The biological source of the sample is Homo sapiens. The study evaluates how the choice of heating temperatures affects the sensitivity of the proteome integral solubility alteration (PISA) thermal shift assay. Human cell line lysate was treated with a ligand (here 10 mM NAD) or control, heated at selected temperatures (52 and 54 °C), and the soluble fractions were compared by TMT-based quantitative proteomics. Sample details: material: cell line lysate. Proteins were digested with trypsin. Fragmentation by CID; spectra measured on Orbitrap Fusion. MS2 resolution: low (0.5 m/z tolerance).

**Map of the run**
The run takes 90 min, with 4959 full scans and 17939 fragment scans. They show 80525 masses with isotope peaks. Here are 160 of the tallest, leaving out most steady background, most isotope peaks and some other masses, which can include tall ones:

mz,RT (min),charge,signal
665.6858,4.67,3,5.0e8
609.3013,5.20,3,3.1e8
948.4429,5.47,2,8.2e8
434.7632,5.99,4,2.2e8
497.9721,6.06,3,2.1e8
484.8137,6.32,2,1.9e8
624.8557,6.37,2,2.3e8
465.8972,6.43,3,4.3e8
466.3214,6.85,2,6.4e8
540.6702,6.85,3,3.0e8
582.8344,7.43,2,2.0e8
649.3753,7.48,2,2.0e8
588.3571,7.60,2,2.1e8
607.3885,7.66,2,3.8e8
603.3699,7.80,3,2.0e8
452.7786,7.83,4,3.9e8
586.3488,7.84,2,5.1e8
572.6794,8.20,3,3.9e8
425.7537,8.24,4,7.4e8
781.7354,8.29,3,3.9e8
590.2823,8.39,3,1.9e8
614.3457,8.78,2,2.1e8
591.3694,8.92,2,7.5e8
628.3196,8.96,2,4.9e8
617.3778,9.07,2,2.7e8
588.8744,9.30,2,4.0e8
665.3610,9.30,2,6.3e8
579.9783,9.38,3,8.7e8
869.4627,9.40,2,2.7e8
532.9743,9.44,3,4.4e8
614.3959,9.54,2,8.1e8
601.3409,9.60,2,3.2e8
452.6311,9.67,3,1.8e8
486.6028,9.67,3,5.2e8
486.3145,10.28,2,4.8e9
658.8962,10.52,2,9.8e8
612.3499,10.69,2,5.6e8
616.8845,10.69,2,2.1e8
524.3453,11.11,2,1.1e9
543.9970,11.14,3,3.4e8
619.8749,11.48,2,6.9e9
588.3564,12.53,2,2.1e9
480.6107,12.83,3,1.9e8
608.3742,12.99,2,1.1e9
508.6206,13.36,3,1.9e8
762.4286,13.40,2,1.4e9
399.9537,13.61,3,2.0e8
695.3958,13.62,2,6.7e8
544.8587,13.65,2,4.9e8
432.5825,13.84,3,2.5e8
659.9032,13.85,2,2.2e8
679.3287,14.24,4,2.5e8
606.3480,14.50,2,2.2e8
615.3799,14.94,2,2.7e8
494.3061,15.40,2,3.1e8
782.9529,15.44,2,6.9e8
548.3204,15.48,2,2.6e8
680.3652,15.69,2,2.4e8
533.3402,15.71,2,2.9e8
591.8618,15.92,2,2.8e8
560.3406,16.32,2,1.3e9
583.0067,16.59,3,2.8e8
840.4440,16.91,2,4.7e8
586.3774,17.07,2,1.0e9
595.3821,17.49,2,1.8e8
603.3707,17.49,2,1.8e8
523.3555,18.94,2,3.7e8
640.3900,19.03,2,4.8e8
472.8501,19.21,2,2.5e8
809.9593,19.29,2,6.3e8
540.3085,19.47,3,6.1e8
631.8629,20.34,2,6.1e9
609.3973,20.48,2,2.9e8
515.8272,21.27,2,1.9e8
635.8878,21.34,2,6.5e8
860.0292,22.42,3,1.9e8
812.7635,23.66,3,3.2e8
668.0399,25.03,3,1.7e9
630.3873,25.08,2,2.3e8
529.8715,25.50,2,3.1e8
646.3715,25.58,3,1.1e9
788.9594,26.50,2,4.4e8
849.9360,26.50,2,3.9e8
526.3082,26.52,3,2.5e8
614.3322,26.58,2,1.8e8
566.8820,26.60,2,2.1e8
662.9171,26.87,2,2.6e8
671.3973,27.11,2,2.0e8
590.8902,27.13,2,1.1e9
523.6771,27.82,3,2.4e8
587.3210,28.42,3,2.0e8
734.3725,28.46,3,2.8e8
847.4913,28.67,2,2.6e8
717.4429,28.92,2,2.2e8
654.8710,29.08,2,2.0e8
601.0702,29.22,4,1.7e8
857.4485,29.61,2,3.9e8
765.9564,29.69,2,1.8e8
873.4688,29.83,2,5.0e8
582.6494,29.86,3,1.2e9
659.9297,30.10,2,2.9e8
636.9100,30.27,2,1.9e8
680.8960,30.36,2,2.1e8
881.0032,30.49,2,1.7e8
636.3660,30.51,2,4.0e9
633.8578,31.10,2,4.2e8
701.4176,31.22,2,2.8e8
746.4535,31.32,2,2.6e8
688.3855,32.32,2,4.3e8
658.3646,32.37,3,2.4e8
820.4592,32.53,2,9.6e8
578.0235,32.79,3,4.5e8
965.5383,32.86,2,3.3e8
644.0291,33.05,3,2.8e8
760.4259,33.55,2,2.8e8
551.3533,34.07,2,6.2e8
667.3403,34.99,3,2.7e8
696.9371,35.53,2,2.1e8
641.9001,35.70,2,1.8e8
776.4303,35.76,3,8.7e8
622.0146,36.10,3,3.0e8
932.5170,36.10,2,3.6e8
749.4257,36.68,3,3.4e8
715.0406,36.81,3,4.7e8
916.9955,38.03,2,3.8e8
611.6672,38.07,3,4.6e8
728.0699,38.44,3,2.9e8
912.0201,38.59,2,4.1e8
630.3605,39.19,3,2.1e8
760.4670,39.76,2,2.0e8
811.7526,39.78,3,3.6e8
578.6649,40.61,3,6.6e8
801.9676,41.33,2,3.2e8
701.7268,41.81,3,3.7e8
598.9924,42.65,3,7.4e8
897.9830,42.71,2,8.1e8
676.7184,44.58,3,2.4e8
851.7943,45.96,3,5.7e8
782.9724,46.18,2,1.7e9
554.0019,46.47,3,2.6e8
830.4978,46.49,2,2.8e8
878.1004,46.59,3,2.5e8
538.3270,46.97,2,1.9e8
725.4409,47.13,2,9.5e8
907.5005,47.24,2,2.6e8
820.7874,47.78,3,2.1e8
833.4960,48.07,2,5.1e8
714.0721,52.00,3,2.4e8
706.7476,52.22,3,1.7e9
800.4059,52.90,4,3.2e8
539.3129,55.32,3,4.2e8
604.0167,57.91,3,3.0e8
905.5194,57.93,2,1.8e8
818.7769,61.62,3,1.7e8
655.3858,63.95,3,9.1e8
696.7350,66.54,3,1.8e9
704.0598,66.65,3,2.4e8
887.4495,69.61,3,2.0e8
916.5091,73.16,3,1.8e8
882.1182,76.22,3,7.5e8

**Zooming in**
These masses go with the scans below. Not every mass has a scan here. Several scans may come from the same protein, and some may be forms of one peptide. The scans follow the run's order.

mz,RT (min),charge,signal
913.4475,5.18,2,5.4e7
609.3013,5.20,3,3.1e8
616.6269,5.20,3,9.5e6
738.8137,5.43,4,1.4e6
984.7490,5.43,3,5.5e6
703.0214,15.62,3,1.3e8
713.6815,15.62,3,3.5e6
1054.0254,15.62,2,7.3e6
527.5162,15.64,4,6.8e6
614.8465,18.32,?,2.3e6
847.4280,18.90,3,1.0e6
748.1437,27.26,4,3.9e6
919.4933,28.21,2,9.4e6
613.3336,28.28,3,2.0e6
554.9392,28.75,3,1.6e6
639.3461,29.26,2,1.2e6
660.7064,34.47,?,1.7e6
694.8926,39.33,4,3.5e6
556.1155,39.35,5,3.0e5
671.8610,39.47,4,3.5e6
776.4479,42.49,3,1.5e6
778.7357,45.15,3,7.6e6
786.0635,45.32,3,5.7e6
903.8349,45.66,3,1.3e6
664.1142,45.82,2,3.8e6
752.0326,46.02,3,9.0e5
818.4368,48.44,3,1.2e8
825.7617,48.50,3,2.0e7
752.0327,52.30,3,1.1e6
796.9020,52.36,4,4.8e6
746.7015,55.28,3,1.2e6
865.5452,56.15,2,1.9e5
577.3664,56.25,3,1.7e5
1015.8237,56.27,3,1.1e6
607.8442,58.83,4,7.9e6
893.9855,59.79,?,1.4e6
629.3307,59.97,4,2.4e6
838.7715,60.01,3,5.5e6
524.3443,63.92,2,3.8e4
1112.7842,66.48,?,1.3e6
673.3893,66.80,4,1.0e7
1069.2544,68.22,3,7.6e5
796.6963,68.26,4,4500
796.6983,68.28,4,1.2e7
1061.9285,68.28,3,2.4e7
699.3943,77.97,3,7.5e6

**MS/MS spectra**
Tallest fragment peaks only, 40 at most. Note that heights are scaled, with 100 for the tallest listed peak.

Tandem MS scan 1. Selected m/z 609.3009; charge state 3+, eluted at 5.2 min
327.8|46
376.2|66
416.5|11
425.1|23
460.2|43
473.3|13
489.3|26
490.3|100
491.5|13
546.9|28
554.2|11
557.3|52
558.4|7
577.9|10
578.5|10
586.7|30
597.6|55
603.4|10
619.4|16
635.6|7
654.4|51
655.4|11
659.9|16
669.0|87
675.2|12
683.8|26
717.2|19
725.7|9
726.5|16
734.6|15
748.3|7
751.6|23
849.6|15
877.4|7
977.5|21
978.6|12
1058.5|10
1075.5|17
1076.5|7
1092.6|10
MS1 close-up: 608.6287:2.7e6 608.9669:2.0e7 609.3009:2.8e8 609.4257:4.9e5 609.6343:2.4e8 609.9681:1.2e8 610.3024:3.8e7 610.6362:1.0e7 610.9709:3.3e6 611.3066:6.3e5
Best hit: (tmt)-DDPPPPEDDENK(tmt)
Confidence in the match: 99%
Alternatives: none
Fragment assignments: 327.8 = b4^2 | 376.2 = y1 | 425.1 = b6^2 or y5^2 | 460.2 = b2 | 473.3 = y2-NH3 | 489.3 = b7^2 | 490.3 = y2 | 491.5 = y2+i | 546.9 = b8^2 | 557.3 = b3 | 558.4 = b3+i | 577.9 = y8-H2O^2 | 586.7 = y8^2 | 603.4 = precursor-H2O^3 | 619.4 = y3 | 635.6 = y9^2 | 654.4 = b4 | 655.4 = b4+i | 659.9 = b10-H2O^2 | 669.0 = b10^2 | 683.8 = y10^2 | 734.6 = y4 | 751.6 = b5 | 849.6 = y5 | 977.5 = b7 | 1058.5 = y7-NH3 | 1075.5 = y7 | 1076.5 = y7+i | 1092.6 = b8

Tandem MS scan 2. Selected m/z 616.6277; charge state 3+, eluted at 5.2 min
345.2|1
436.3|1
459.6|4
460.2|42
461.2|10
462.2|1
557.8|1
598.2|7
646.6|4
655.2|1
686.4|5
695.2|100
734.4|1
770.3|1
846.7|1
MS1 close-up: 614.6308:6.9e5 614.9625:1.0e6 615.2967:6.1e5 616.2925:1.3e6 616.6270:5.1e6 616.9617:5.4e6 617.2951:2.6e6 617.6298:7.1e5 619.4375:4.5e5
Best hit: (tmt)-DDPPPPEDDENK(tmt) plus a sodium ion in place of a proton (+21.982 Da), site not determined
Confidence in the match: 40%
Alternatives: none
Fragment assignments: 460.2 = b2 | 461.2 = b2+i | 598.2 = y8^2 | 646.6 = y9^2 | 695.2 = y10^2

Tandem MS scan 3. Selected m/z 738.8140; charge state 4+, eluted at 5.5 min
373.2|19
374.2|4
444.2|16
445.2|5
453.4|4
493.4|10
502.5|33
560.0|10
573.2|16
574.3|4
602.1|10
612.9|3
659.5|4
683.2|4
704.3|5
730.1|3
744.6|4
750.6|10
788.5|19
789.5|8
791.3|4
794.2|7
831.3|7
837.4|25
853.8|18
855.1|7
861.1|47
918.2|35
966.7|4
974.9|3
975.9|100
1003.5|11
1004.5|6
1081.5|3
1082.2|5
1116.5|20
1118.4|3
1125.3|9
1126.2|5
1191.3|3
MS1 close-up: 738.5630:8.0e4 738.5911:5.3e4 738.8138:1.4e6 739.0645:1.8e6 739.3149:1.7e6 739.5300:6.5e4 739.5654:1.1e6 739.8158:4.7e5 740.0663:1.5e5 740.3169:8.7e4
Best hit: (tmt)-TC(cam)EERPAEDGSDEEDPDSMEAPTR
Confidence in the match: 99%
Alternatives: none
Fragment assignments: 373.2 = y3 | 374.2 = y3+i | 444.2 = y4 | 445.2 = y4+i | 453.4 = b5^2 | 502.5 = y9^2 | 560.0 = y10^2 | 573.2 = y5 | 574.3 = y5+i | 602.1 = b8^2 or b3-H2O | 659.5 = b9^2 | 704.3 = y6 | 791.3 = y7 | 853.8 = b13^2 | 918.2 = b14^2 | 1003.5 = y9 | 1004.5 = y9+i | 1081.5 = b17^2 | 1118.4 = y10 | 1125.3 = b18^2

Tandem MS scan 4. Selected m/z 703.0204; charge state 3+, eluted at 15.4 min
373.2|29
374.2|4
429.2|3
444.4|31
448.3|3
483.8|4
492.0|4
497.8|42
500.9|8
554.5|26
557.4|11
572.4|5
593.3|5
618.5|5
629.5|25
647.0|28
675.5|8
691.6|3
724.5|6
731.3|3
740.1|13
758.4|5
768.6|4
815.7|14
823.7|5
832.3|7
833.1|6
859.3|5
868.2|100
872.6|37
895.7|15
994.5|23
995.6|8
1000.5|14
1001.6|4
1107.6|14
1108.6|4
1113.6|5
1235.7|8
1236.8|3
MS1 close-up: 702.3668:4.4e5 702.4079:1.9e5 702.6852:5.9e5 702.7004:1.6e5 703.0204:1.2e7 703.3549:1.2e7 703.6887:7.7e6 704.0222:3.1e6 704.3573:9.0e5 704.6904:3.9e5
Best hit: (tmt)-EAYMGNVLQGGEGQAPTR
Confidence in the match: 99%
Alternatives: none
Fragment assignments: 373.2 = y3 | 374.2 = y3+i | 444.4 = y4 | 492.0 = y10-H2O^2 | 497.8 = b7^2 | 500.9 = y10^2 | 554.5 = y5-H2O or b8^2 | 557.4 = y11^2 | 572.4 = y5 | 593.3 = b3 | 618.5 = b9^2 | 629.5 = y6 | 647.0 = b10^2 | 675.5 = b11^2 | 724.5 = b4 | 740.1 = b12^2 | 758.4 = y7 | 768.6 = b13^2 | 815.7 = y8 | 823.7 = b14-H2O^2 | 868.2 = b15^2 | 872.6 = y9 | 895.7 = b6 | 994.5 = b7 | 995.6 = b7+i | 1000.5 = y10 | 1001.6 = y10+i | 1107.6 = b8 | 1108.6 = b8+i | 1113.6 = y11 | 1235.7 = b9 | 1236.8 = b9+i

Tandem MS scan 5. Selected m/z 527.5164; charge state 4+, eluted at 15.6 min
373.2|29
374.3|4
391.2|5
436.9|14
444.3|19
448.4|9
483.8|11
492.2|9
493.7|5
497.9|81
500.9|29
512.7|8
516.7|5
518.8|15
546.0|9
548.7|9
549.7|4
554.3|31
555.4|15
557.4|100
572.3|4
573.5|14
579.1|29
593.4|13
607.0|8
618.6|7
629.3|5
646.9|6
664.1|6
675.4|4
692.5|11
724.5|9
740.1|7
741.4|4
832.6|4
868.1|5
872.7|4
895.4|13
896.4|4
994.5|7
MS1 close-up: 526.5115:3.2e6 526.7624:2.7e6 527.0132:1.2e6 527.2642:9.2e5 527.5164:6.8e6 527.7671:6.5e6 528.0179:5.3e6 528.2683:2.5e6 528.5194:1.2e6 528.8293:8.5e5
Same neutral mass as scan 4, at another charge and at about the same time. The peaks in common include scan 4's b12^2, b15^2, y3, y4, y5, y6, y10^2 and y11^2.
Best hit: (tmt)-EAYMGNVLQGGEGQAPTR
Confidence in the match: 99%
Alternatives: none
Fragment assignments: 373.2 = y3 | 374.3 = y3+i | 436.9 = y9^2 | 444.3 = y4 | 448.4 = b6^2 | 497.9 = b7^2 | 500.9 = y10^2 | 554.3 = y5-H2O or b8^2 | 557.4 = y11^2 | 572.3 = y5 | 593.4 = b3 | 607.0 = y12^2 | 618.6 = b9^2 | 629.3 = y6 | 646.9 = b10^2 | 664.1 = y13^2 | 675.4 = b11^2 | 692.5 = y14^2 | 724.5 = b4 | 740.1 = b12^2 | 741.4 = y7-NH3 | 832.6 = b14^2 | 868.1 = b15^2 | 895.4 = b6 | 896.4 = b6+i | 994.5 = b7

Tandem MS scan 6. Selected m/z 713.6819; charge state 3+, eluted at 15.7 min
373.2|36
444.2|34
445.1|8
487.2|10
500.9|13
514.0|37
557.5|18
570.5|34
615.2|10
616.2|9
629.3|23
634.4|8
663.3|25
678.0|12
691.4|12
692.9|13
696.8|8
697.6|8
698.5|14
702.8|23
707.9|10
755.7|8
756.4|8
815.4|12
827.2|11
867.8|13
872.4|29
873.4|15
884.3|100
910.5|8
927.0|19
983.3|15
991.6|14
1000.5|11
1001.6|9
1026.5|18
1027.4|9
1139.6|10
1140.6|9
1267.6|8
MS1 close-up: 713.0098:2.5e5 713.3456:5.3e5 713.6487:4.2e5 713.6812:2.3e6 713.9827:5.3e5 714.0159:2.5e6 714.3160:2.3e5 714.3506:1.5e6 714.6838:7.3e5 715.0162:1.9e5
Compared with scan 4, the neutral mass is about 31.98 Da heavier. Shared peaks include scan 4's y3, y4, y6, y8, y9, y10, y10^2 and y11^2. Shifted by that mass, divided by the ion's charge: scan 4's b4 to 756.4, b7 to 1026.5, b7^2 to 514.0, b8 to 1139.6, b9 to 1267.6.
Best hit: (tmt)-EAYM(diox)GNVLQGGEGQAPTR
Confidence in the match: 85%
Alternatives: none
Fragment assignments: 373.2 = y3 | 444.2 = y4 | 445.1 = y4+i | 500.9 = y10^2 | 514.0 = b7^2 | 557.5 = y11^2 | 570.5 = b8^2 | 629.3 = y6 | 634.4 = b9^2 | 691.4 = b11^2 | 707.9 = precursor-H2O^3 | 755.7 = b12^2 | 756.4 = b4 | 815.4 = y8 | 872.4 = y9 | 873.4 = y9+i | 884.3 = b15^2 | 910.5 = b6-NH3 | 983.3 = b17^2 | 1000.5 = y10 | 1001.6 = y10+i | 1026.5 = b7 | 1027.4 = b7+i | 1139.6 = b8 | 1267.6 = b9

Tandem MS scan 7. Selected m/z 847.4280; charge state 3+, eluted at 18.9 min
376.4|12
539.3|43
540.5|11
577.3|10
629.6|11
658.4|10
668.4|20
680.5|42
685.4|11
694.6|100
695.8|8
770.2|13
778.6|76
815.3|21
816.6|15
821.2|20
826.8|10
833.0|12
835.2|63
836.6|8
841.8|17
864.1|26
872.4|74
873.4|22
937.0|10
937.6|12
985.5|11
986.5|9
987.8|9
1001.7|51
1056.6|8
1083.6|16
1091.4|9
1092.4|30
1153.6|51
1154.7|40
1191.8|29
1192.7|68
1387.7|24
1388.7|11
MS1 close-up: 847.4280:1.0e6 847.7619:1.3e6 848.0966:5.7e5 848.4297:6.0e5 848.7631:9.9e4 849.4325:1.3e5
Best hit: (tmt)-EC(cam)RPC(cam)PAGTEPALGFEYK(tmt)
Confidence in the match: 99%
Alternatives: none
Fragment assignments: 376.4 = y1 | 539.3 = y2 | 540.5 = y2+i | 577.3 = y8^2 | 629.6 = b9^2 | 668.4 = y3 | 685.4 = b10-H2O^2 | 694.6 = b10^2 | 778.6 = b12^2 | 815.3 = y4 | 835.2 = b13^2 | 841.8 = precursor-H2O^3 | 872.4 = y5 | 873.4 = y5+i | 937.0 = b15^2 | 985.5 = y6 | 1001.7 = b16^2 | 1056.6 = y7 | 1091.4 = y17^2 | 1153.6 = y8 | 1154.7 = y8+i | 1387.7 = b10 | 1388.7 = b10+i

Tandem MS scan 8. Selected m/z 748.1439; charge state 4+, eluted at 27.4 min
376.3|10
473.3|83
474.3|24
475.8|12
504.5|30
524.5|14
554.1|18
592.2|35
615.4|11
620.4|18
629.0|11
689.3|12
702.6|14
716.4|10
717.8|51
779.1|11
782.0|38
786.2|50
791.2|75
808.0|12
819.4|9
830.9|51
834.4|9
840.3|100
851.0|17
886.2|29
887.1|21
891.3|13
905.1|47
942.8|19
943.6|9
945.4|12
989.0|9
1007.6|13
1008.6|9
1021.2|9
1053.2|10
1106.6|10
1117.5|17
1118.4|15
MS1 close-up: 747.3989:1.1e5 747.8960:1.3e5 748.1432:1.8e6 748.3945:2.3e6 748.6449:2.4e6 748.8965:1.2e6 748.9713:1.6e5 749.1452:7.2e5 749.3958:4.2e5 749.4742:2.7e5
Best hit: (tmt)-SNAIFGMGVLAEHGGHPAQEHFPK(tmt)
Confidence in the match: 99%
Alternatives: none
Fragment assignments: 376.3 = y1 | 473.3 = y2 | 524.5 = y12^3 | 592.2 = y8^2 | 615.4 = b4 | 620.4 = y3 | 629.0 = y15^3 | 779.1 = b13^2 | 786.2 = y12^2 | 819.4 = b6 | 942.8 = y15^2 | 989.0 = b18^2 | 1007.6 = b8 | 1008.6 = b8+i | 1106.6 = b9 | 1117.5 = b20^2

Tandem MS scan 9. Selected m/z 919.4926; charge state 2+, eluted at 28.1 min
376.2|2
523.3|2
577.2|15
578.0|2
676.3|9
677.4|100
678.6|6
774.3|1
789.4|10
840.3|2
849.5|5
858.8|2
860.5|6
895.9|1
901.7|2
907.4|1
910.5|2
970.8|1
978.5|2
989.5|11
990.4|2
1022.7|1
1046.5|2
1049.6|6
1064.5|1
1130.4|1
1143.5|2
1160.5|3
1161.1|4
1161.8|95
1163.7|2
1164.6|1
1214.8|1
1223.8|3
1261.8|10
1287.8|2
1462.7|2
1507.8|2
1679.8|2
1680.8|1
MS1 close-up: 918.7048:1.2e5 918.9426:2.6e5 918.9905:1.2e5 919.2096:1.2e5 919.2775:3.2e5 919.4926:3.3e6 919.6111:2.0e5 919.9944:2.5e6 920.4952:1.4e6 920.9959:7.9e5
Best hit: (tmt)-TMDVIAEGDPGFK(tmt)
Confidence in the match: 99%
Alternatives: none
Fragment assignments: 376.2 = y1 | 523.3 = y2 | 577.2 = b3 | 578.0 = b3+i | 676.3 = b4 | 677.4 = y4 | 678.6 = y4+i | 789.4 = b5 | 849.5 = y6 | 860.5 = b6 | 910.5 = precursor-H2O^2 | 978.5 = y7 | 989.5 = b7 | 990.4 = b7+i | 1046.5 = b8 | 1049.6 = y8 | 1143.5 = b9-H2O | 1161.8 = b9 | 1261.8 = y10 | 1462.7 = b12

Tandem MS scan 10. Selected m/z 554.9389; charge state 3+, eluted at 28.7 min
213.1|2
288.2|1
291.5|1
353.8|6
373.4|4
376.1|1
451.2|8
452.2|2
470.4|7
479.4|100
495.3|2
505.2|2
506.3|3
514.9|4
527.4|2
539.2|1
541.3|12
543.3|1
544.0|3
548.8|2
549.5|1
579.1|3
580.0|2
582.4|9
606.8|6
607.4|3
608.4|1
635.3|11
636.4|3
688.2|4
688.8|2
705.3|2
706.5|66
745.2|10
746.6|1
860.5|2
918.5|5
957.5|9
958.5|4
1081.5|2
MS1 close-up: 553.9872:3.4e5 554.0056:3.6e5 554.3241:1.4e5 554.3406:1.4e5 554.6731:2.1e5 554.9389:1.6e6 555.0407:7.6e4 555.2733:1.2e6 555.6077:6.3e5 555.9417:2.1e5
Best hit: (tmt)-FEEAPDYMYLR
Confidence in the match: 99%
Alternatives: none
Fragment assignments: 373.4 = y5^2 | 451.2 = y3 | 452.2 = y3+i | 470.4 = y7-H2O^2 | 479.4 = y7^2 | 506.3 = b2 | 514.9 = y8^2 | 541.3 = b7^2 | 579.1 = y9^2 | 582.4 = y4 | 606.8 = b8^2 | 635.3 = b3 | 636.4 = b3+i | 706.5 = b4 | 745.2 = y5 or b10^2 | 860.5 = y6 | 918.5 = b6 | 957.5 = y7 | 958.5 = y7+i | 1081.5 = b7

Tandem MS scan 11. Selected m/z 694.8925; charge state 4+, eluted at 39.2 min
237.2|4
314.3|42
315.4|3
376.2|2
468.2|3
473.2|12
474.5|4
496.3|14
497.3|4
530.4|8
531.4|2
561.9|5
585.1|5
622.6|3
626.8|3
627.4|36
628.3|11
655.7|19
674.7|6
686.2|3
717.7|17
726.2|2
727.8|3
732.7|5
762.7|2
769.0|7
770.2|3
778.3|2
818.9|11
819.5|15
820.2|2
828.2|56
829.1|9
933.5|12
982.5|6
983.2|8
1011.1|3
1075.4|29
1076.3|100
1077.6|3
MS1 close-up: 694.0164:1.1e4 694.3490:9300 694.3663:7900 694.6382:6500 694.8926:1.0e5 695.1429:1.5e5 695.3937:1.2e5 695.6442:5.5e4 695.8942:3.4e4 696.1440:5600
Best hit: (tmt)-C(cam)PGPIITYHSVTVPLVGEPGPK(tmt)
Confidence in the match: 99%
Alternatives: none
Fragment assignments: 237.2 = y2^2 | 314.3 = y4^2 | 376.2 = y1 | 473.2 = y2 | 530.4 = y3 | 531.4 = y3+i | 561.9 = y9^2 | 627.4 = y4 | 628.3 = y4+i | 727.8 = b11^2 | 778.3 = b12^2 | 818.9 = b13-H2O^2 | 828.2 = b13^2 | 933.5 = b15^2 | 982.5 = b16^2 | 1011.1 = b17^2 | 1075.4 = b18^2

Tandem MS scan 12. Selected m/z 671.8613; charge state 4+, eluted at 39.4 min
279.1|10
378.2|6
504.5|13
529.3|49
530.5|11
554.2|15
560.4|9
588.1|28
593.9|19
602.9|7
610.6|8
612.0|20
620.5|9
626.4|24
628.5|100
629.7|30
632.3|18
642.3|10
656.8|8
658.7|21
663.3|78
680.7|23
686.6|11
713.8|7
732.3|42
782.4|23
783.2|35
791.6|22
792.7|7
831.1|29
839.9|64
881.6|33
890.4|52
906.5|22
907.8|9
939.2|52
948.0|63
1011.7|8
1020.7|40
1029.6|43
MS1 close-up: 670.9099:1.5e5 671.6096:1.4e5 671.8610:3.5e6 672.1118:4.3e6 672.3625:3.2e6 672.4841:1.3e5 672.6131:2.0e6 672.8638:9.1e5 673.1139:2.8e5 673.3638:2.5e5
Best hit: (tmt)-SVIVYDTNTENILHTLTQHTR
Confidence in the match: 99%
Alternatives: none
Fragment assignments: 378.2 = y6^2 | 504.5 = b7^2 | 529.3 = b3 | 530.5 = b3+i | 560.4 = y14^3 | 593.9 = y15^3 | 610.6 = y10^2 | 612.0 = b9^2 | 628.5 = b4 | 632.3 = y16^3 | 642.3 = y5 | 686.6 = y17^3 | 732.3 = y12^2 | 782.4 = y13^2 | 791.6 = b5 | 792.7 = b5+i | 839.9 = y14^2 | 890.4 = y15^2 | 906.5 = b6 | 948.0 = y16^2

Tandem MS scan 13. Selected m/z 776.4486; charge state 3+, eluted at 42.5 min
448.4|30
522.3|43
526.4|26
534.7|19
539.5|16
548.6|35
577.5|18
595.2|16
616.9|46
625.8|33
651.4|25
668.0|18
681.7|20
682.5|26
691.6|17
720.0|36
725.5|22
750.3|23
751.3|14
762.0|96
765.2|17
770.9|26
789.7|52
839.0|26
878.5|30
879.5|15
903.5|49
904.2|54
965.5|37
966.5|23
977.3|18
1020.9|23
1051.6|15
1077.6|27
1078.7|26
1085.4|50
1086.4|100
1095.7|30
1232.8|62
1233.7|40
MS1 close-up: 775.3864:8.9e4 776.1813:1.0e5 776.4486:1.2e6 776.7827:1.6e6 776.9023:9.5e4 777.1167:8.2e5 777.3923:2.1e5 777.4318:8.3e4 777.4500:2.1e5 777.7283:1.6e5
Best hit: (tmt)-LLRPGEVTPGLSQVEYALR
Confidence in the match: 99%
Alternatives: none
Fragment assignments: 448.4 = b6^2 | 522.3 = y4 | 548.6 = b8^2 | 616.9 = y11^2 | 625.8 = b10^2 | 651.4 = y5 | 691.6 = b4-H2O | 725.5 = b12^2 | 750.3 = y6 | 751.3 = y6+i | 789.7 = b13^2 | 839.0 = b14^2 | 878.5 = y7 | 879.5 = y7+i | 903.5 = b15^2 | 965.5 = y8 | 966.5 = y8+i | 1020.9 = b17^2 | 1077.6 = b18^2 or b8-H2O | 1095.7 = b8 | 1232.8 = y11 | 1233.7 = y11+i

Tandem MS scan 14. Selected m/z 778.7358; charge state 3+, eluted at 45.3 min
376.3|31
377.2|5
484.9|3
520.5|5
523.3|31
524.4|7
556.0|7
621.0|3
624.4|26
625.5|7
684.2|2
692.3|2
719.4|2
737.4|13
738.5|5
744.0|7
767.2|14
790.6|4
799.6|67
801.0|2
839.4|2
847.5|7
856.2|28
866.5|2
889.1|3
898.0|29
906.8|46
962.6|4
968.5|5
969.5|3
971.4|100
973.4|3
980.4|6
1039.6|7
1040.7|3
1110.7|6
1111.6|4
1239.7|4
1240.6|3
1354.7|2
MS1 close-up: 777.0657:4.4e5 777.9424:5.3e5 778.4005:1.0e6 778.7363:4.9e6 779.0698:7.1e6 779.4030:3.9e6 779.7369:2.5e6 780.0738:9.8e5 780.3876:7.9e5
Best hit: (tmt)-AIYDFEAAEDNELTFK(tmt)
Confidence in the match: 99%
Alternatives: none
Fragment assignments: 376.3 = y1 | 377.2 = y1+i | 523.3 = y2 | 524.4 = y2+i | 556.0 = b8^2 | 624.4 = y3 | 625.5 = y3+i | 692.3 = b4 | 719.4 = y4-H2O | 737.4 = y4 | 738.5 = y4+i | 799.6 = b12^2 | 839.4 = b5 | 856.2 = b13^2 | 866.5 = y5 | 906.8 = b14^2 | 962.6 = y6-H2O | 968.5 = b6 | 969.5 = b6+i | 971.4 = b15-H2O^2 | 1039.6 = b7 | 1040.7 = b7+i | 1110.7 = b8 | 1111.6 = b8+i | 1239.7 = b9 | 1240.6 = b9+i | 1354.7 = b10

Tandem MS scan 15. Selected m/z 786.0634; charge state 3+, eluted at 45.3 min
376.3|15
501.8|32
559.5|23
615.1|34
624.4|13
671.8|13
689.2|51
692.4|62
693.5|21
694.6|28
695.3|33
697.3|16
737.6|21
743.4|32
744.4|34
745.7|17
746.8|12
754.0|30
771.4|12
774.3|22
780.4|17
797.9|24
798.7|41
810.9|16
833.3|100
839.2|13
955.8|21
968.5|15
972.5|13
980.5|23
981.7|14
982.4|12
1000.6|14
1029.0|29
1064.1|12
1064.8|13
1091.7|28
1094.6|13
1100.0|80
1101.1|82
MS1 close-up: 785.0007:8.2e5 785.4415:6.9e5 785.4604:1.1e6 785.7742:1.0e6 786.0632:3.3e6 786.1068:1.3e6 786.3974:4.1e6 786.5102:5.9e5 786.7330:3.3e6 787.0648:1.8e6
Against scan 14, this peptide measures about 21.98 Da heavier. Recurring here: scan 14's b4, b6, y1, y3 and y4.
Best hit: (tmt)-AIYDFEAAEDNELTFK(tmt), carrying a sodium ion in place of a proton (+21.982 Da) at an undetermined site
Confidence in the match: 90%
Alternatives: none
Fragment assignments: 376.3 = y1 | 559.5 = y7^2 or b3-H2O | 624.4 = y3 | 689.2 = b10^2 | 692.4 = b4 | 693.5 = b4+i | 695.3 = y10^2 | 737.6 = y4 | 780.4 = precursor-H2O^3 | 833.3 = y12^2 | 968.5 = b6 | 980.5 = y6 | 981.7 = y6+i | 1029.0 = y15^2

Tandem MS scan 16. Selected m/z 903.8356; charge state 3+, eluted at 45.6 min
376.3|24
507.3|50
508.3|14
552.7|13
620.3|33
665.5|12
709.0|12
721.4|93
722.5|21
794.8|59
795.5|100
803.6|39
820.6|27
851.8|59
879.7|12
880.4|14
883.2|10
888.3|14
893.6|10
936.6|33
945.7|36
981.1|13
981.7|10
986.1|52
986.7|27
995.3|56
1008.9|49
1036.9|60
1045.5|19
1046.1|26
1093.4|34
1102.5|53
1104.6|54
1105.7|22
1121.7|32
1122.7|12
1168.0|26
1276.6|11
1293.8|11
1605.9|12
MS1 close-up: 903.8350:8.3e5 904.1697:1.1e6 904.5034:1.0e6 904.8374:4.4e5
Best hit: (tmt)-RFELLSEPQSGDLTSVTLMK(tmt)
Confidence in the match: 99%
Alternatives: none
Fragment assignments: 376.3 = y1 | 507.3 = y2 | 508.3 = y2+i | 620.3 = y3 | 665.5 = b9^2 | 709.0 = b10^2 | 721.4 = y4 | 722.5 = y4+i | 803.6 = y13^2 | 820.6 = y5 | 851.8 = b13^2 | 936.6 = b15-H2O^2 | 945.7 = b15^2 | 986.1 = b16-H2O^2 | 995.3 = b16^2 | 1045.5 = b17^2 | 1102.5 = b18^2 | 1104.6 = b7 | 1105.7 = b7+i | 1121.7 = y8 | 1122.7 = y8+i | 1168.0 = b19^2 | 1293.8 = y10 | 1605.9 = y13

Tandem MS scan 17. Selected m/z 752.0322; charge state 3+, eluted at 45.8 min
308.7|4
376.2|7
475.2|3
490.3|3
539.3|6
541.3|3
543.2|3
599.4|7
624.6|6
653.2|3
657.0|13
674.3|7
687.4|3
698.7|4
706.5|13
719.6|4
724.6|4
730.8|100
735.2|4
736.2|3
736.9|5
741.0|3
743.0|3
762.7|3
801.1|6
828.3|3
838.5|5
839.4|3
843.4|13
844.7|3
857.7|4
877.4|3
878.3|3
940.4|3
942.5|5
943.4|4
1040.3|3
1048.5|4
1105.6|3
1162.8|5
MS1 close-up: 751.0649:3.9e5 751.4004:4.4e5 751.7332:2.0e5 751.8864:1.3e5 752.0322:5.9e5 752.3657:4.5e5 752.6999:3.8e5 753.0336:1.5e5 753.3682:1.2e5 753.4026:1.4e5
Best hit: (tmt)-RDDM(ox)ESLGYVLMYFNR
Confidence in the match: 99%
Alternatives: none
Fragment assignments: 308.7 = b3^2 | 490.3 = b6^2 | 657.0 = b9^2 | 706.5 = b10^2 | 730.8 = y5 | 843.4 = y6 | 877.4 = y14^2 | 942.5 = y7 | 943.4 = y7+i | 1105.6 = y8 | 1162.8 = y9

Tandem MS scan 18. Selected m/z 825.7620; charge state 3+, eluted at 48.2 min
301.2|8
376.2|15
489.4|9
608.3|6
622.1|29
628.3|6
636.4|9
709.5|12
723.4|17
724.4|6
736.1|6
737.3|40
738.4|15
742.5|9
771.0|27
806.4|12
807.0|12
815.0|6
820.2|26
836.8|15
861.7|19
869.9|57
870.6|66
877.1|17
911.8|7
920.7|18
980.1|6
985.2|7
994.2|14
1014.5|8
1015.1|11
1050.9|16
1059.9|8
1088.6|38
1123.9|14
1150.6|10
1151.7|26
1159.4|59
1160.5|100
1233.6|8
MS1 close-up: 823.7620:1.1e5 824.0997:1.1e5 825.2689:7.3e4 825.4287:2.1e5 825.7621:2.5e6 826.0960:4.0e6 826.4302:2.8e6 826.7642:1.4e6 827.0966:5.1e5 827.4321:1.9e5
Best hit: no confident match

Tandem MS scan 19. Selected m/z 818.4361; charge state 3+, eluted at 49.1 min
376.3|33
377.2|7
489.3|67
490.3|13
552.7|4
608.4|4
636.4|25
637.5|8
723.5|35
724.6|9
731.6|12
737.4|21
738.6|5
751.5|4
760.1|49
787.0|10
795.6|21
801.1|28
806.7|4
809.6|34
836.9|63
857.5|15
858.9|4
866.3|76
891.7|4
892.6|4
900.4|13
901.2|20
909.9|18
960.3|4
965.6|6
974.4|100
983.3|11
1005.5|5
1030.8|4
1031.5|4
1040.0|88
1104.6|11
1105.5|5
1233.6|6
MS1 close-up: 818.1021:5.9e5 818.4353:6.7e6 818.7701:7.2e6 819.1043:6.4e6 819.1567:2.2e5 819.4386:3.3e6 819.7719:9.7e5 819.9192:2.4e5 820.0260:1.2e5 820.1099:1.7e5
Best hit: (tmt)-AFC(cam)EPGNVENNGVLSFIK(tmt)
Confidence in the match: 99%
Alternatives: none
Fragment assignments: 376.3 = y1 | 377.2 = y1+i | 489.3 = y2 | 490.3 = y2+i | 608.4 = b3 | 636.4 = y3 | 637.5 = y3+i | 723.5 = y4 | 724.6 = y4+i | 731.6 = b11^2 | 737.4 = b4 | 738.6 = b4+i | 760.1 = b12^2 | 809.6 = b13^2 | 836.9 = y5 | 858.9 = y14^2 | 866.3 = b14^2 | 900.4 = b15-H2O^2 | 909.9 = b15^2 | 983.3 = b16^2 | 1005.5 = b7 | 1040.0 = b17^2 | 1104.6 = b8 | 1105.5 = b8+i | 1233.6 = b9

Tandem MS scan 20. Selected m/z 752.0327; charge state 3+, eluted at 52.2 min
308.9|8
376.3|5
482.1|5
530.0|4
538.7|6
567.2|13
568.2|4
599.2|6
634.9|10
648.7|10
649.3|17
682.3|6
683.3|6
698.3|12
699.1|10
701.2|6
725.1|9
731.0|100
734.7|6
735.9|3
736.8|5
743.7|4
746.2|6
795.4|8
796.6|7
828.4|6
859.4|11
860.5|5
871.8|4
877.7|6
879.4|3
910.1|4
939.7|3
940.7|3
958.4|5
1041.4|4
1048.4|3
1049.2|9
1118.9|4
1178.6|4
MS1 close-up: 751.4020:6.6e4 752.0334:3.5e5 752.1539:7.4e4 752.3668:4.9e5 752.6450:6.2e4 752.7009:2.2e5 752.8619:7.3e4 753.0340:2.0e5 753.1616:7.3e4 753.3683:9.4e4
Best hit: (tmt)-RDDMESLGYVLM(ox)YFNR
Confidence in the match: 99%
Alternatives: none
Fragment assignments: 308.9 = b3^2 | 482.1 = b6^2 | 538.7 = b7^2 | 567.2 = b8^2 | 648.7 = b9^2 | 698.3 = b10^2 | 828.4 = b12^2 | 859.4 = y6 | 860.5 = y6+i | 877.7 = y14^2 | 910.1 = b13^2 | 958.4 = y7 | 1048.4 = a7 | 1178.6 = y9

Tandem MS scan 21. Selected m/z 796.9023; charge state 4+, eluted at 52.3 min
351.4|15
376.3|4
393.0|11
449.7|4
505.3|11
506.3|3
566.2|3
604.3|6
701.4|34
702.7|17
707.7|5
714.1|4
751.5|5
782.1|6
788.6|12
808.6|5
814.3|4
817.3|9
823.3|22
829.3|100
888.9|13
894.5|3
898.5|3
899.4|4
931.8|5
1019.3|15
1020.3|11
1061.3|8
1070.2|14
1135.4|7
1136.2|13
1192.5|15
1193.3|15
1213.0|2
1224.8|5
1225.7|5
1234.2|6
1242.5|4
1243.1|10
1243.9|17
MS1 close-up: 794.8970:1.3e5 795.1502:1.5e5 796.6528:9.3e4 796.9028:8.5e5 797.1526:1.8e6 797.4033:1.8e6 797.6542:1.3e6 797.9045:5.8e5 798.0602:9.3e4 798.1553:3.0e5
Best hit: (tmt)-EDGPSVFGSFFLQHC(cam)VTMNTPVEK(tmt)
Confidence in the match: 90%
Alternatives: none
Fragment assignments: 351.4 = y4^2 | 376.3 = y1 | 505.3 = y2 | 506.3 = y2+i | 604.3 = y3 | 701.4 = y4 | 814.3 = b6 | 898.5 = y6-H2O | 899.4 = y6-NH3 | 1019.3 = b16^2 | 1135.4 = b18^2 | 1192.5 = b19^2 | 1242.5 = b20^2

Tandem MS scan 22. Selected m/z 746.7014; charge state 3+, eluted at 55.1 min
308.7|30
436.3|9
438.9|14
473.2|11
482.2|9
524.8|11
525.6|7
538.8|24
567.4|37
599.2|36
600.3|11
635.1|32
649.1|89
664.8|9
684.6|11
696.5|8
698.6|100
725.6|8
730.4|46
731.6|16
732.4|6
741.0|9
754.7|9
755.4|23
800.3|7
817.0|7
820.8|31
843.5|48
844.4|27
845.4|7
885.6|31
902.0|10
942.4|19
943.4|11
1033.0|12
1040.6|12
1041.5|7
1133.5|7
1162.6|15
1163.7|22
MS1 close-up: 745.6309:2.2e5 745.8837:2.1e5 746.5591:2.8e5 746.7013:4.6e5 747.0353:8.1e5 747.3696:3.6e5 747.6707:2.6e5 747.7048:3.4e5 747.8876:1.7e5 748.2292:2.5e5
Against scan 17, the neutral mass is about 15.99 Da lighter. Shared peaks include that scan's b3^2, y5, y6, y7 and y9. Shifted by that mass, divided by the ion's charge: that scan's b6^2 to 482.2, b9^2 to 649.1, b10^2 to 698.6.
Best hit: (tmt)-RDDMESLGYVLMYFNR
Confidence in the match: 99%
Alternatives: none
Fragment assignments: 308.7 = b3^2 | 436.3 = y3 | 438.9 = b5^2 | 473.2 = a2 | 482.2 = b6^2 | 538.8 = b7^2 | 567.4 = b8^2 | 599.2 = y4 | 600.3 = y4+i | 649.1 = b9^2 | 698.6 = b10^2 | 730.4 = y5 | 731.6 = y5+i | 741.0 = precursor-H2O^3 | 754.7 = b11^2 | 820.8 = b12^2 | 843.5 = y6 | 844.4 = y6+i | 902.0 = b13^2 | 942.4 = y7 | 943.4 = y7+i | 1133.5 = b8 | 1162.6 = y9

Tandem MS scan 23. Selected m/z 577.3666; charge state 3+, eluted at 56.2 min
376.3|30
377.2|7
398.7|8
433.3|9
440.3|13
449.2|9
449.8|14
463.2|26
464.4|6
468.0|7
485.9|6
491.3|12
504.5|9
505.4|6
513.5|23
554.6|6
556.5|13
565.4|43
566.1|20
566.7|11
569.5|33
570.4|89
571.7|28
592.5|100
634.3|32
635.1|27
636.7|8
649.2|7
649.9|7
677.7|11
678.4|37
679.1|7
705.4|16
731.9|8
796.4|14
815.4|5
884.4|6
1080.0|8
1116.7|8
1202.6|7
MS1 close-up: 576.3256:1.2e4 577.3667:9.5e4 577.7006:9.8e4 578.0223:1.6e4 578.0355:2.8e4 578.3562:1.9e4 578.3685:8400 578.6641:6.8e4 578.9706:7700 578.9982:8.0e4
Best hit: (tmt)-LQVLLTQIESK(tmt)
Confidence in the match: 99%
Alternatives: none
Fragment assignments: 376.3 = y1 | 377.2 = y1+i | 398.7 = b5^2 | 440.3 = b6-H2O^2 | 449.2 = b6^2 | 463.2 = y2 | 464.4 = y2+i | 468.0 = y6^2 | 504.5 = b7-H2O^2 | 513.5 = b7^2 | 569.5 = b8^2 | 570.4 = b3 | 592.5 = y3 | 634.3 = b9^2 | 677.7 = b10^2 | 705.4 = y4 | 796.4 = b5 | 815.4 = y5-H2O

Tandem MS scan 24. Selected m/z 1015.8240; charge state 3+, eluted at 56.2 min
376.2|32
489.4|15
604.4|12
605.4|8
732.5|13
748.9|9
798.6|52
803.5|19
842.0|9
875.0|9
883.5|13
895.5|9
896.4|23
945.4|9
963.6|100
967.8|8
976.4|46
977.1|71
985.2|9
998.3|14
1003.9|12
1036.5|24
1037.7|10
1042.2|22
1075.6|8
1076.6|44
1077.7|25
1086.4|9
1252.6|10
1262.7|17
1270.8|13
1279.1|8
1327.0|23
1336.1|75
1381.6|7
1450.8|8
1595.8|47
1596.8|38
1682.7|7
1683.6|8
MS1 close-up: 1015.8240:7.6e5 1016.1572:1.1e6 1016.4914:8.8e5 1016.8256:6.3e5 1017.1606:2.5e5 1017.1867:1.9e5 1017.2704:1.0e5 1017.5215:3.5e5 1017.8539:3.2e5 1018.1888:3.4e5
Best hit: (tmt)-QFTEDWSEEDVSTWLC(cam)AQDLK(tmt)
Confidence in the match: 99%
Alternatives: none
Fragment assignments: 376.2 = y1 | 489.4 = y2 | 604.4 = y3 | 732.5 = y4 | 748.9 = b10^2 | 798.6 = b11^2 | 803.5 = y5 | 842.0 = b12^2 | 883.5 = b13-H2O^2 | 963.6 = y6 | 976.4 = b14-H2O^2 | 1036.5 = b6 | 1037.7 = b6+i | 1042.2 = b15^2 | 1076.6 = y7 | 1077.7 = y7+i | 1252.6 = b8 | 1262.7 = y8 | 1279.1 = b19^2 | 1336.1 = b20^2 | 1381.6 = b9 | 1450.8 = y10 | 1595.8 = b11 | 1596.8 = b11+i | 1682.7 = b12 | 1683.6 = b12+i

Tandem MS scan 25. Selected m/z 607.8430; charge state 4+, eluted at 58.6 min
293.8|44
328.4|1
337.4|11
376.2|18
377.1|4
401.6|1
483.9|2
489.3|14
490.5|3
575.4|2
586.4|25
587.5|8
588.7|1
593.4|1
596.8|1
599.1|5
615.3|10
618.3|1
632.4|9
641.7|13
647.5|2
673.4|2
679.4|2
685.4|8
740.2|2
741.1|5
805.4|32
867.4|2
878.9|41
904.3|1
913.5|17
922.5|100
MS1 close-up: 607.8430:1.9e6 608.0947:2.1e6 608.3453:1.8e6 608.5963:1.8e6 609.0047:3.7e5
Best hit: (tmt)-FVVYEVLREDEFSPLK(tmt)
Confidence in the match: 99%
Alternatives: none
Fragment assignments: 293.8 = y3^2 | 337.4 = y4^2 | 376.2 = y1 | 489.3 = y2 | 490.5 = y2+i | 575.4 = b3 | 586.4 = y3 | 587.5 = y3+i | 673.4 = y4 | 805.4 = b11^2 | 867.4 = b5 | 878.9 = b12^2

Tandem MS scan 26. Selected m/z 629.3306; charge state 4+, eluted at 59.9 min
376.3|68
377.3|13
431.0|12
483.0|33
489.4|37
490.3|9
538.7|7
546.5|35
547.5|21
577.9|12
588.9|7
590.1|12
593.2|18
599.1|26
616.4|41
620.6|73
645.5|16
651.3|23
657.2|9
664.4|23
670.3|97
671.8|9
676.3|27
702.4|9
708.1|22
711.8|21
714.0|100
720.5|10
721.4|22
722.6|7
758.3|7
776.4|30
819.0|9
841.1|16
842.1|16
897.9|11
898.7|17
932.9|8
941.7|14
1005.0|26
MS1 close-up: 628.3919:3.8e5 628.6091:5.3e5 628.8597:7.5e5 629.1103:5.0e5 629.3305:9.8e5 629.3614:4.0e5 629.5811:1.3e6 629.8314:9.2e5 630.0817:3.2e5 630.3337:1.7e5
Best hit: (tmt)-VFGGMNEENMTELLSSGLK(tmt)
Confidence in the match: 99%
Alternatives: none
Fragment assignments: 376.3 = y1 | 377.3 = y1+i | 483.0 = b7^2 | 489.4 = y2 | 490.3 = y2+i | 538.7 = y8^2 | 546.5 = y3 | 588.9 = y9^2 | 670.3 = b10^2 | 702.4 = y5-H2O or y11-H2O^2 | 720.5 = y5 | 721.4 = b5 | 722.6 = b5+i | 776.4 = y12^2 | 897.9 = b14^2 or y14^2 | 941.7 = b15^2

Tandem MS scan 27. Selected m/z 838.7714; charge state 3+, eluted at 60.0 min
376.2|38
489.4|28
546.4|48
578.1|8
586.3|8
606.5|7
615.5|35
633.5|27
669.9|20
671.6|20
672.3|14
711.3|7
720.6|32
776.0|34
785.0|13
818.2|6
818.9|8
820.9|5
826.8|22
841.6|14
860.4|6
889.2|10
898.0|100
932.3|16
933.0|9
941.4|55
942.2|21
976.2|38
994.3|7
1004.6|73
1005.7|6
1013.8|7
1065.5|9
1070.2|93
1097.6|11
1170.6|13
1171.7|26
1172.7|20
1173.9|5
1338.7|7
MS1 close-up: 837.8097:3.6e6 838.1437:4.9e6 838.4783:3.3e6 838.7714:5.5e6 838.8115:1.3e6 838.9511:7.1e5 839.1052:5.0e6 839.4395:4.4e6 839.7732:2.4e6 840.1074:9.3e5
The same neutral mass as scan 26, at another charge and at about the same time. Shared peaks include scan 26's b10^2, b15^2, y1, y2, y3 and y12^2.
Best hit: (tmt)-VFGGMNEENMTELLSSGLK(tmt)
Confidence in the match: 90%
Alternatives: none
Fragment assignments: 376.2 = y1 | 489.4 = y2 | 546.4 = y3 | 615.5 = y4-H2O | 633.5 = y4 | 669.9 = b10^2 | 720.6 = y5 or b11^2 | 776.0 = y12^2 | 785.0 = b12^2 | 841.6 = b13^2 | 889.2 = b14-H2O^2 or y14-NH3^2 | 932.3 = b15-H2O^2 | 941.4 = b15^2 | 976.2 = b16-H2O^2 | 1004.6 = b17-H2O^2 | 1013.8 = b17^2 | 1065.5 = a8 | 1070.2 = b18^2 | 1338.7 = b10

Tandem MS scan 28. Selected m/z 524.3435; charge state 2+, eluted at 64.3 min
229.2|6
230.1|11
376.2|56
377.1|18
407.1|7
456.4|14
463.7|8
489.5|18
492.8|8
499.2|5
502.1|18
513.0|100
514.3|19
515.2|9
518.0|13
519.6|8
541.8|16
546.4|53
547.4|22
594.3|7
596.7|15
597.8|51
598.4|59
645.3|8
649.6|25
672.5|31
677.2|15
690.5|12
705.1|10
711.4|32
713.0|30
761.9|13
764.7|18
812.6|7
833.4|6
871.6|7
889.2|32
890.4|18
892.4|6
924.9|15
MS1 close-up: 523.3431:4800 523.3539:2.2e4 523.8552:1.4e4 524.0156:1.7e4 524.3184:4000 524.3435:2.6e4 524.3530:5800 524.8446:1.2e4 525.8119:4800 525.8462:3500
Best hit: none found

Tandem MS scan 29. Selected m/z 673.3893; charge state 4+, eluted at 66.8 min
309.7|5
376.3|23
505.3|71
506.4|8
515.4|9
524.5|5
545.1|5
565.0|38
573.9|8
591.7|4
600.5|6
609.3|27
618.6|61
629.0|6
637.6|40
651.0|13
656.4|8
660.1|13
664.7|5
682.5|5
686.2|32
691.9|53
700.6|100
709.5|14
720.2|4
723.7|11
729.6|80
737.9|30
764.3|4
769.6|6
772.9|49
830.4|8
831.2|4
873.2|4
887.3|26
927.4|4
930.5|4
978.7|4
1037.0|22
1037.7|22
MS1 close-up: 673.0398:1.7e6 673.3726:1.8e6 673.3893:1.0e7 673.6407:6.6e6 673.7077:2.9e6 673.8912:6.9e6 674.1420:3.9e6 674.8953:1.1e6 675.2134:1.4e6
Best hit: (tmt)-SILSSASATVATVGQGISNVIEK(tmt)
Confidence in the match: 90%
Alternatives: none
Fragment assignments: 309.7 = y3^2 | 376.3 = y1 | 505.3 = y2 | 506.4 = y2+i | 515.4 = a3 | 545.1 = y8^2 | 609.3 = b11^2 or y9^2 | 618.6 = y3 | 637.6 = y10^2 | 651.0 = b12-H2O^2 | 660.1 = b12^2 | 700.6 = b13-H2O^2 | 709.5 = b13^2 | 737.9 = b14^2 or y12^2 | 772.9 = y13^2 | 830.4 = b16^2 | 873.2 = y15^2 | 887.3 = b17^2 | 930.5 = b18^2 | 1037.0 = b20^2

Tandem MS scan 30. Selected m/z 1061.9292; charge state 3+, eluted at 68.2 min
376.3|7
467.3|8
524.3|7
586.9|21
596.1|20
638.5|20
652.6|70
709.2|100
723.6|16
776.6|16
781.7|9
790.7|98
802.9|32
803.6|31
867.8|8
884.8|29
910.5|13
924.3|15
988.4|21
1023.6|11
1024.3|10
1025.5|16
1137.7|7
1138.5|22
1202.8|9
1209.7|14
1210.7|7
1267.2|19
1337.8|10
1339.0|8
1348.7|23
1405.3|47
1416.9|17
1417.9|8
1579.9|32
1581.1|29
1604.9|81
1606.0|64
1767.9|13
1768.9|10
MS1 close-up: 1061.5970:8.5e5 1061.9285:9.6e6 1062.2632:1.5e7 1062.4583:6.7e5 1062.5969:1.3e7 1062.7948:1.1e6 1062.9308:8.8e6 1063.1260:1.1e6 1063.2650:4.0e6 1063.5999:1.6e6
Best hit: (tmt)-QVEHPLLSGLLYPGLQALDEEYLK(tmt)
Confidence in the match: 99%
Alternatives: none
Fragment assignments: 376.3 = y1 | 467.3 = b6^2 | 524.3 = b7^2 | 596.1 = b9^2 | 652.6 = y3 | 709.2 = b11^2 | 723.6 = b4 | 781.7 = b12-H2O^2 or y4 | 790.7 = b12^2 | 802.9 = y12^2 | 867.8 = b14^2 | 884.8 = y13^2 | 910.5 = y5 | 924.3 = b15^2 | 988.4 = b16^2 | 1023.6 = b17^2 | 1025.5 = y6 | 1137.7 = b19^2 | 1138.5 = y7 | 1209.7 = y8 | 1210.7 = y8+i | 1267.2 = b21^2 | 1337.8 = y9 | 1339.0 = y9+i | 1348.7 = b22^2 | 1416.9 = b11 | 1417.9 = b11+i | 1579.9 = b12 | 1581.1 = b12+i | 1604.9 = y12 | 1606.0 = y12+i | 1767.9 = y13 | 1768.9 = y13+i

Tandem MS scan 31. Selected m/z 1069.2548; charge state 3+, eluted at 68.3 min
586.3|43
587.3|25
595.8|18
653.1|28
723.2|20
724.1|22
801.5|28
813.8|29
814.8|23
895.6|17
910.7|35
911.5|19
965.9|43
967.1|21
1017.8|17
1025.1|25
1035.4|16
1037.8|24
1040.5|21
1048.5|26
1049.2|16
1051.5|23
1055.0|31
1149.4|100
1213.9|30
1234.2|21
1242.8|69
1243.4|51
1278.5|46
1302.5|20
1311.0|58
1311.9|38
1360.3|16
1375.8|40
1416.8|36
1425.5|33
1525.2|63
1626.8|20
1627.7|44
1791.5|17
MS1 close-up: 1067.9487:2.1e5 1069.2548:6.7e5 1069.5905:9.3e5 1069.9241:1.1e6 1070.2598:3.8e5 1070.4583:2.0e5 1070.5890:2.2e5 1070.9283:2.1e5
Best hit: (tmt)-QVEHPLLSGLLYPGLQALDEEYLK(tmt) with a sodium ion in place of a proton (+21.982 Da); the site is not settled
Confidence in the match: 40%
Alternatives: none
Fragment assignments: 586.3 = b3 | 595.8 = b9^2 | 723.2 = b4 | 813.8 = y12^2 | 895.6 = y13^2 | 910.7 = y5 | 911.5 = y5+i | 1311.0 = y21^2 | 1416.8 = b11 | 1626.8 = y12

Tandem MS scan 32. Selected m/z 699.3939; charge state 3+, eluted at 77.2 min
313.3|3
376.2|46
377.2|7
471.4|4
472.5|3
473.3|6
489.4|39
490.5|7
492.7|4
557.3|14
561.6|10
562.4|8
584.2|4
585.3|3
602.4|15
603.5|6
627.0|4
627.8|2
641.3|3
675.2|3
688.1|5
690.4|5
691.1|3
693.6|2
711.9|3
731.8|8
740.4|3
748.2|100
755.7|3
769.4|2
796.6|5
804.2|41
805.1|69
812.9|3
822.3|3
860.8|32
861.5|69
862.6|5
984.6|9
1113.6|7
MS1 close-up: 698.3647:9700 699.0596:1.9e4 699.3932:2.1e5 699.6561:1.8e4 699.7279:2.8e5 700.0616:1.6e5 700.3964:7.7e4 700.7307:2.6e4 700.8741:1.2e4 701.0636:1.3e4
Best hit: (tmt)-FMQDASNVMQLLLK(tmt)
Confidence in the match: 90%
Alternatives: none
Fragment assignments: 376.2 = y1 | 471.4 = y2-H2O | 489.4 = y2 | 490.5 = y2+i | 561.6 = b8^2 | 602.4 = y3 | 603.5 = y3+i | 693.6 = precursor-H2O^3 | 748.2 = b11^2 | 804.2 = b12^2 | 822.3 = b5 | 860.8 = y13^2 or b13^2

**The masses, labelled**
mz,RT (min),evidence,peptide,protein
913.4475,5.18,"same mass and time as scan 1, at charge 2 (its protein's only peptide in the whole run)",(tmt)-DDPPPPEDDENK(tmt),SKP1 (rests on one peptide)
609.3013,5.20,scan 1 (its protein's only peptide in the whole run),(tmt)-DDPPPPEDDENK(tmt),SKP1 (rests on one peptide)
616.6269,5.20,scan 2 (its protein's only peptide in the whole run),(tmt)-DDPPPPEDDENK(tmt) with a sodium ion in place of a proton (+21.982 Da); the site is not settled (only a guess),"SKP1, if the peptide is right (rests on one peptide)"
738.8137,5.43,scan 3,(tmt)-TC(cam)EERPAEDGSDEEDPDSMEAPTR,WDR55
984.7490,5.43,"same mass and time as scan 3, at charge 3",(tmt)-TC(cam)EERPAEDGSDEEDPDSMEAPTR,WDR55
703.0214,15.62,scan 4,(tmt)-EAYMGNVLQGGEGQAPTR,ACAT1
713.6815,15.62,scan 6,(tmt)-EAYM(diox)GNVLQGGEGQAPTR,ACAT1
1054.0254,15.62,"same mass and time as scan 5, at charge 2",(tmt)-EAYMGNVLQGGEGQAPTR,ACAT1
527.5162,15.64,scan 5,(tmt)-EAYMGNVLQGGEGQAPTR,ACAT1
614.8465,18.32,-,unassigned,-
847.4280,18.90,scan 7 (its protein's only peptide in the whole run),(tmt)-EC(cam)RPC(cam)PAGTEPALGFEYK(tmt),ELAPOR2 (rests on one peptide)
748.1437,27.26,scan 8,(tmt)-SNAIFGMGVLAEHGGHPAQEHFPK(tmt),IPO4
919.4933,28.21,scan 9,(tmt)-TMDVIAEGDPGFK(tmt),FAM114A2
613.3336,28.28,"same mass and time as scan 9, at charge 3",(tmt)-TMDVIAEGDPGFK(tmt),FAM114A2
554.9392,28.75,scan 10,(tmt)-FEEAPDYMYLR,CSNK1A1
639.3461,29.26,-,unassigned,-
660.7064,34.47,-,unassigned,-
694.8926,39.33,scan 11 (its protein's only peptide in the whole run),(tmt)-C(cam)PGPIITYHSVTVPLVGEPGPK(tmt),VPS72 (rests on one peptide)
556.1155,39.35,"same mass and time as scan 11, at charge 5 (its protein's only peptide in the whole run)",(tmt)-C(cam)PGPIITYHSVTVPLVGEPGPK(tmt),VPS72 (rests on one peptide)
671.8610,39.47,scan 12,(tmt)-SVIVYDTNTENILHTLTQHTR,WDSUB1
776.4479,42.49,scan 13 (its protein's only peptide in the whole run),(tmt)-LLRPGEVTPGLSQVEYALR,XPNPEP3 (rests on one peptide)
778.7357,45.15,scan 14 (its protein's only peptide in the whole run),(tmt)-AIYDFEAAEDNELTFK(tmt),STAM (rests on one peptide)
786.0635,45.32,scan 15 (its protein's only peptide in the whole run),(tmt)-AIYDFEAAEDNELTFK(tmt) + a sodium ion in place of a proton (+21.982 Da) (site open),STAM (rests on one peptide)
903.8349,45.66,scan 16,(tmt)-RFELLSEPQSGDLTSVTLMK(tmt),WDR55
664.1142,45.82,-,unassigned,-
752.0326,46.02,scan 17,(tmt)-RDDM(ox)ESLGYVLMYFNR,CSNK1A1
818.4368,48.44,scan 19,(tmt)-AFC(cam)EPGNVENNGVLSFIK(tmt),YARS1
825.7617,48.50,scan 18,unassigned,-
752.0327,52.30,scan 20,(tmt)-RDDMESLGYVLM(ox)YFNR,CSNK1A1
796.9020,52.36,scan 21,(tmt)-EDGPSVFGSFFLQHC(cam)VTMNTPVEK(tmt),LRPPRC
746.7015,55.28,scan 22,(tmt)-RDDMESLGYVLMYFNR,CSNK1A1
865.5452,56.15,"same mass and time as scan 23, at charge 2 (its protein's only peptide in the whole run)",(tmt)-LQVLLTQIESK(tmt),TRIM15 (rests on one peptide)
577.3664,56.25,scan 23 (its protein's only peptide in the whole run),(tmt)-LQVLLTQIESK(tmt),TRIM15 (rests on one peptide)
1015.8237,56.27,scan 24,(tmt)-QFTEDWSEEDVSTWLC(cam)AQDLK(tmt),WDSUB1
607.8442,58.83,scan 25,(tmt)-FVVYEVLREDEFSPLK(tmt),UAP1
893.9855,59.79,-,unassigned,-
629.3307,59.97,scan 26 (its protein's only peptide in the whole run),(tmt)-VFGGMNEENMTELLSSGLK(tmt),MKLN1 (rests on one peptide)
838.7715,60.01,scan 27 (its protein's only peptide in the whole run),(tmt)-VFGGMNEENMTELLSSGLK(tmt),MKLN1 (rests on one peptide)
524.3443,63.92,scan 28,unassigned,-
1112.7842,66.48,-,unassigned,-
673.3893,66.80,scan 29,(tmt)-SILSSASATVATVGQGISNVIEK(tmt),FAM114A2
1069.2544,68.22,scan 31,(tmt)-QVEHPLLSGLLYPGLQALDEEYLK(tmt) with a sodium ion in place of a proton (+21.982 Da); the site is not settled (only a guess),"YARS1, if the peptide is right"
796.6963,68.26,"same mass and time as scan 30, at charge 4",(tmt)-QVEHPLLSGLLYPGLQALDEEYLK(tmt),YARS1
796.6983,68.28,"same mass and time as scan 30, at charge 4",(tmt)-QVEHPLLSGLLYPGLQALDEEYLK(tmt),YARS1
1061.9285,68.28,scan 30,(tmt)-QVEHPLLSGLLYPGLQALDEEYLK(tmt),YARS1
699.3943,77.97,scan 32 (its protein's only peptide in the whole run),(tmt)-FMQDASNVMQLLLK(tmt),RANBP6 (rests on one peptide)

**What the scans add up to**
- Scans 3 and 16: 2 peptides of WD repeat-containing protein 55 (WDR55, Q9H6Y2). These scans cover residues 4-27 and 201-220 of its 383 residues.
- Scans 9 and 29: 2 peptides of Protein FAM114A2 (FAM114A2, Q9NRY5). These scans cover residues 91-113 and 184-196 of its 505 residues.
- Scans 10, 17, 20 and 22: 2 peptides of Casein kinase I isoform alpha (CSNK1A1, P48729). These scans cover residues 201-216 and 268-278 of its 337 residues.
- Scans 12 and 24: 2 peptides of WD repeat, SAM and U-box domain-containing protein 1 (WDSUB1, Q8N9V3). These scans cover residues 262-282 and 327-347 of its 476 residues.
- Scans 19 and 30: 2 peptides of Tyrosine--tRNA ligase, cytoplasmic (YARS1, P54577). These scans cover residues 155-178 and 248-265 of its 528 residues. Scan 31 may belong here too.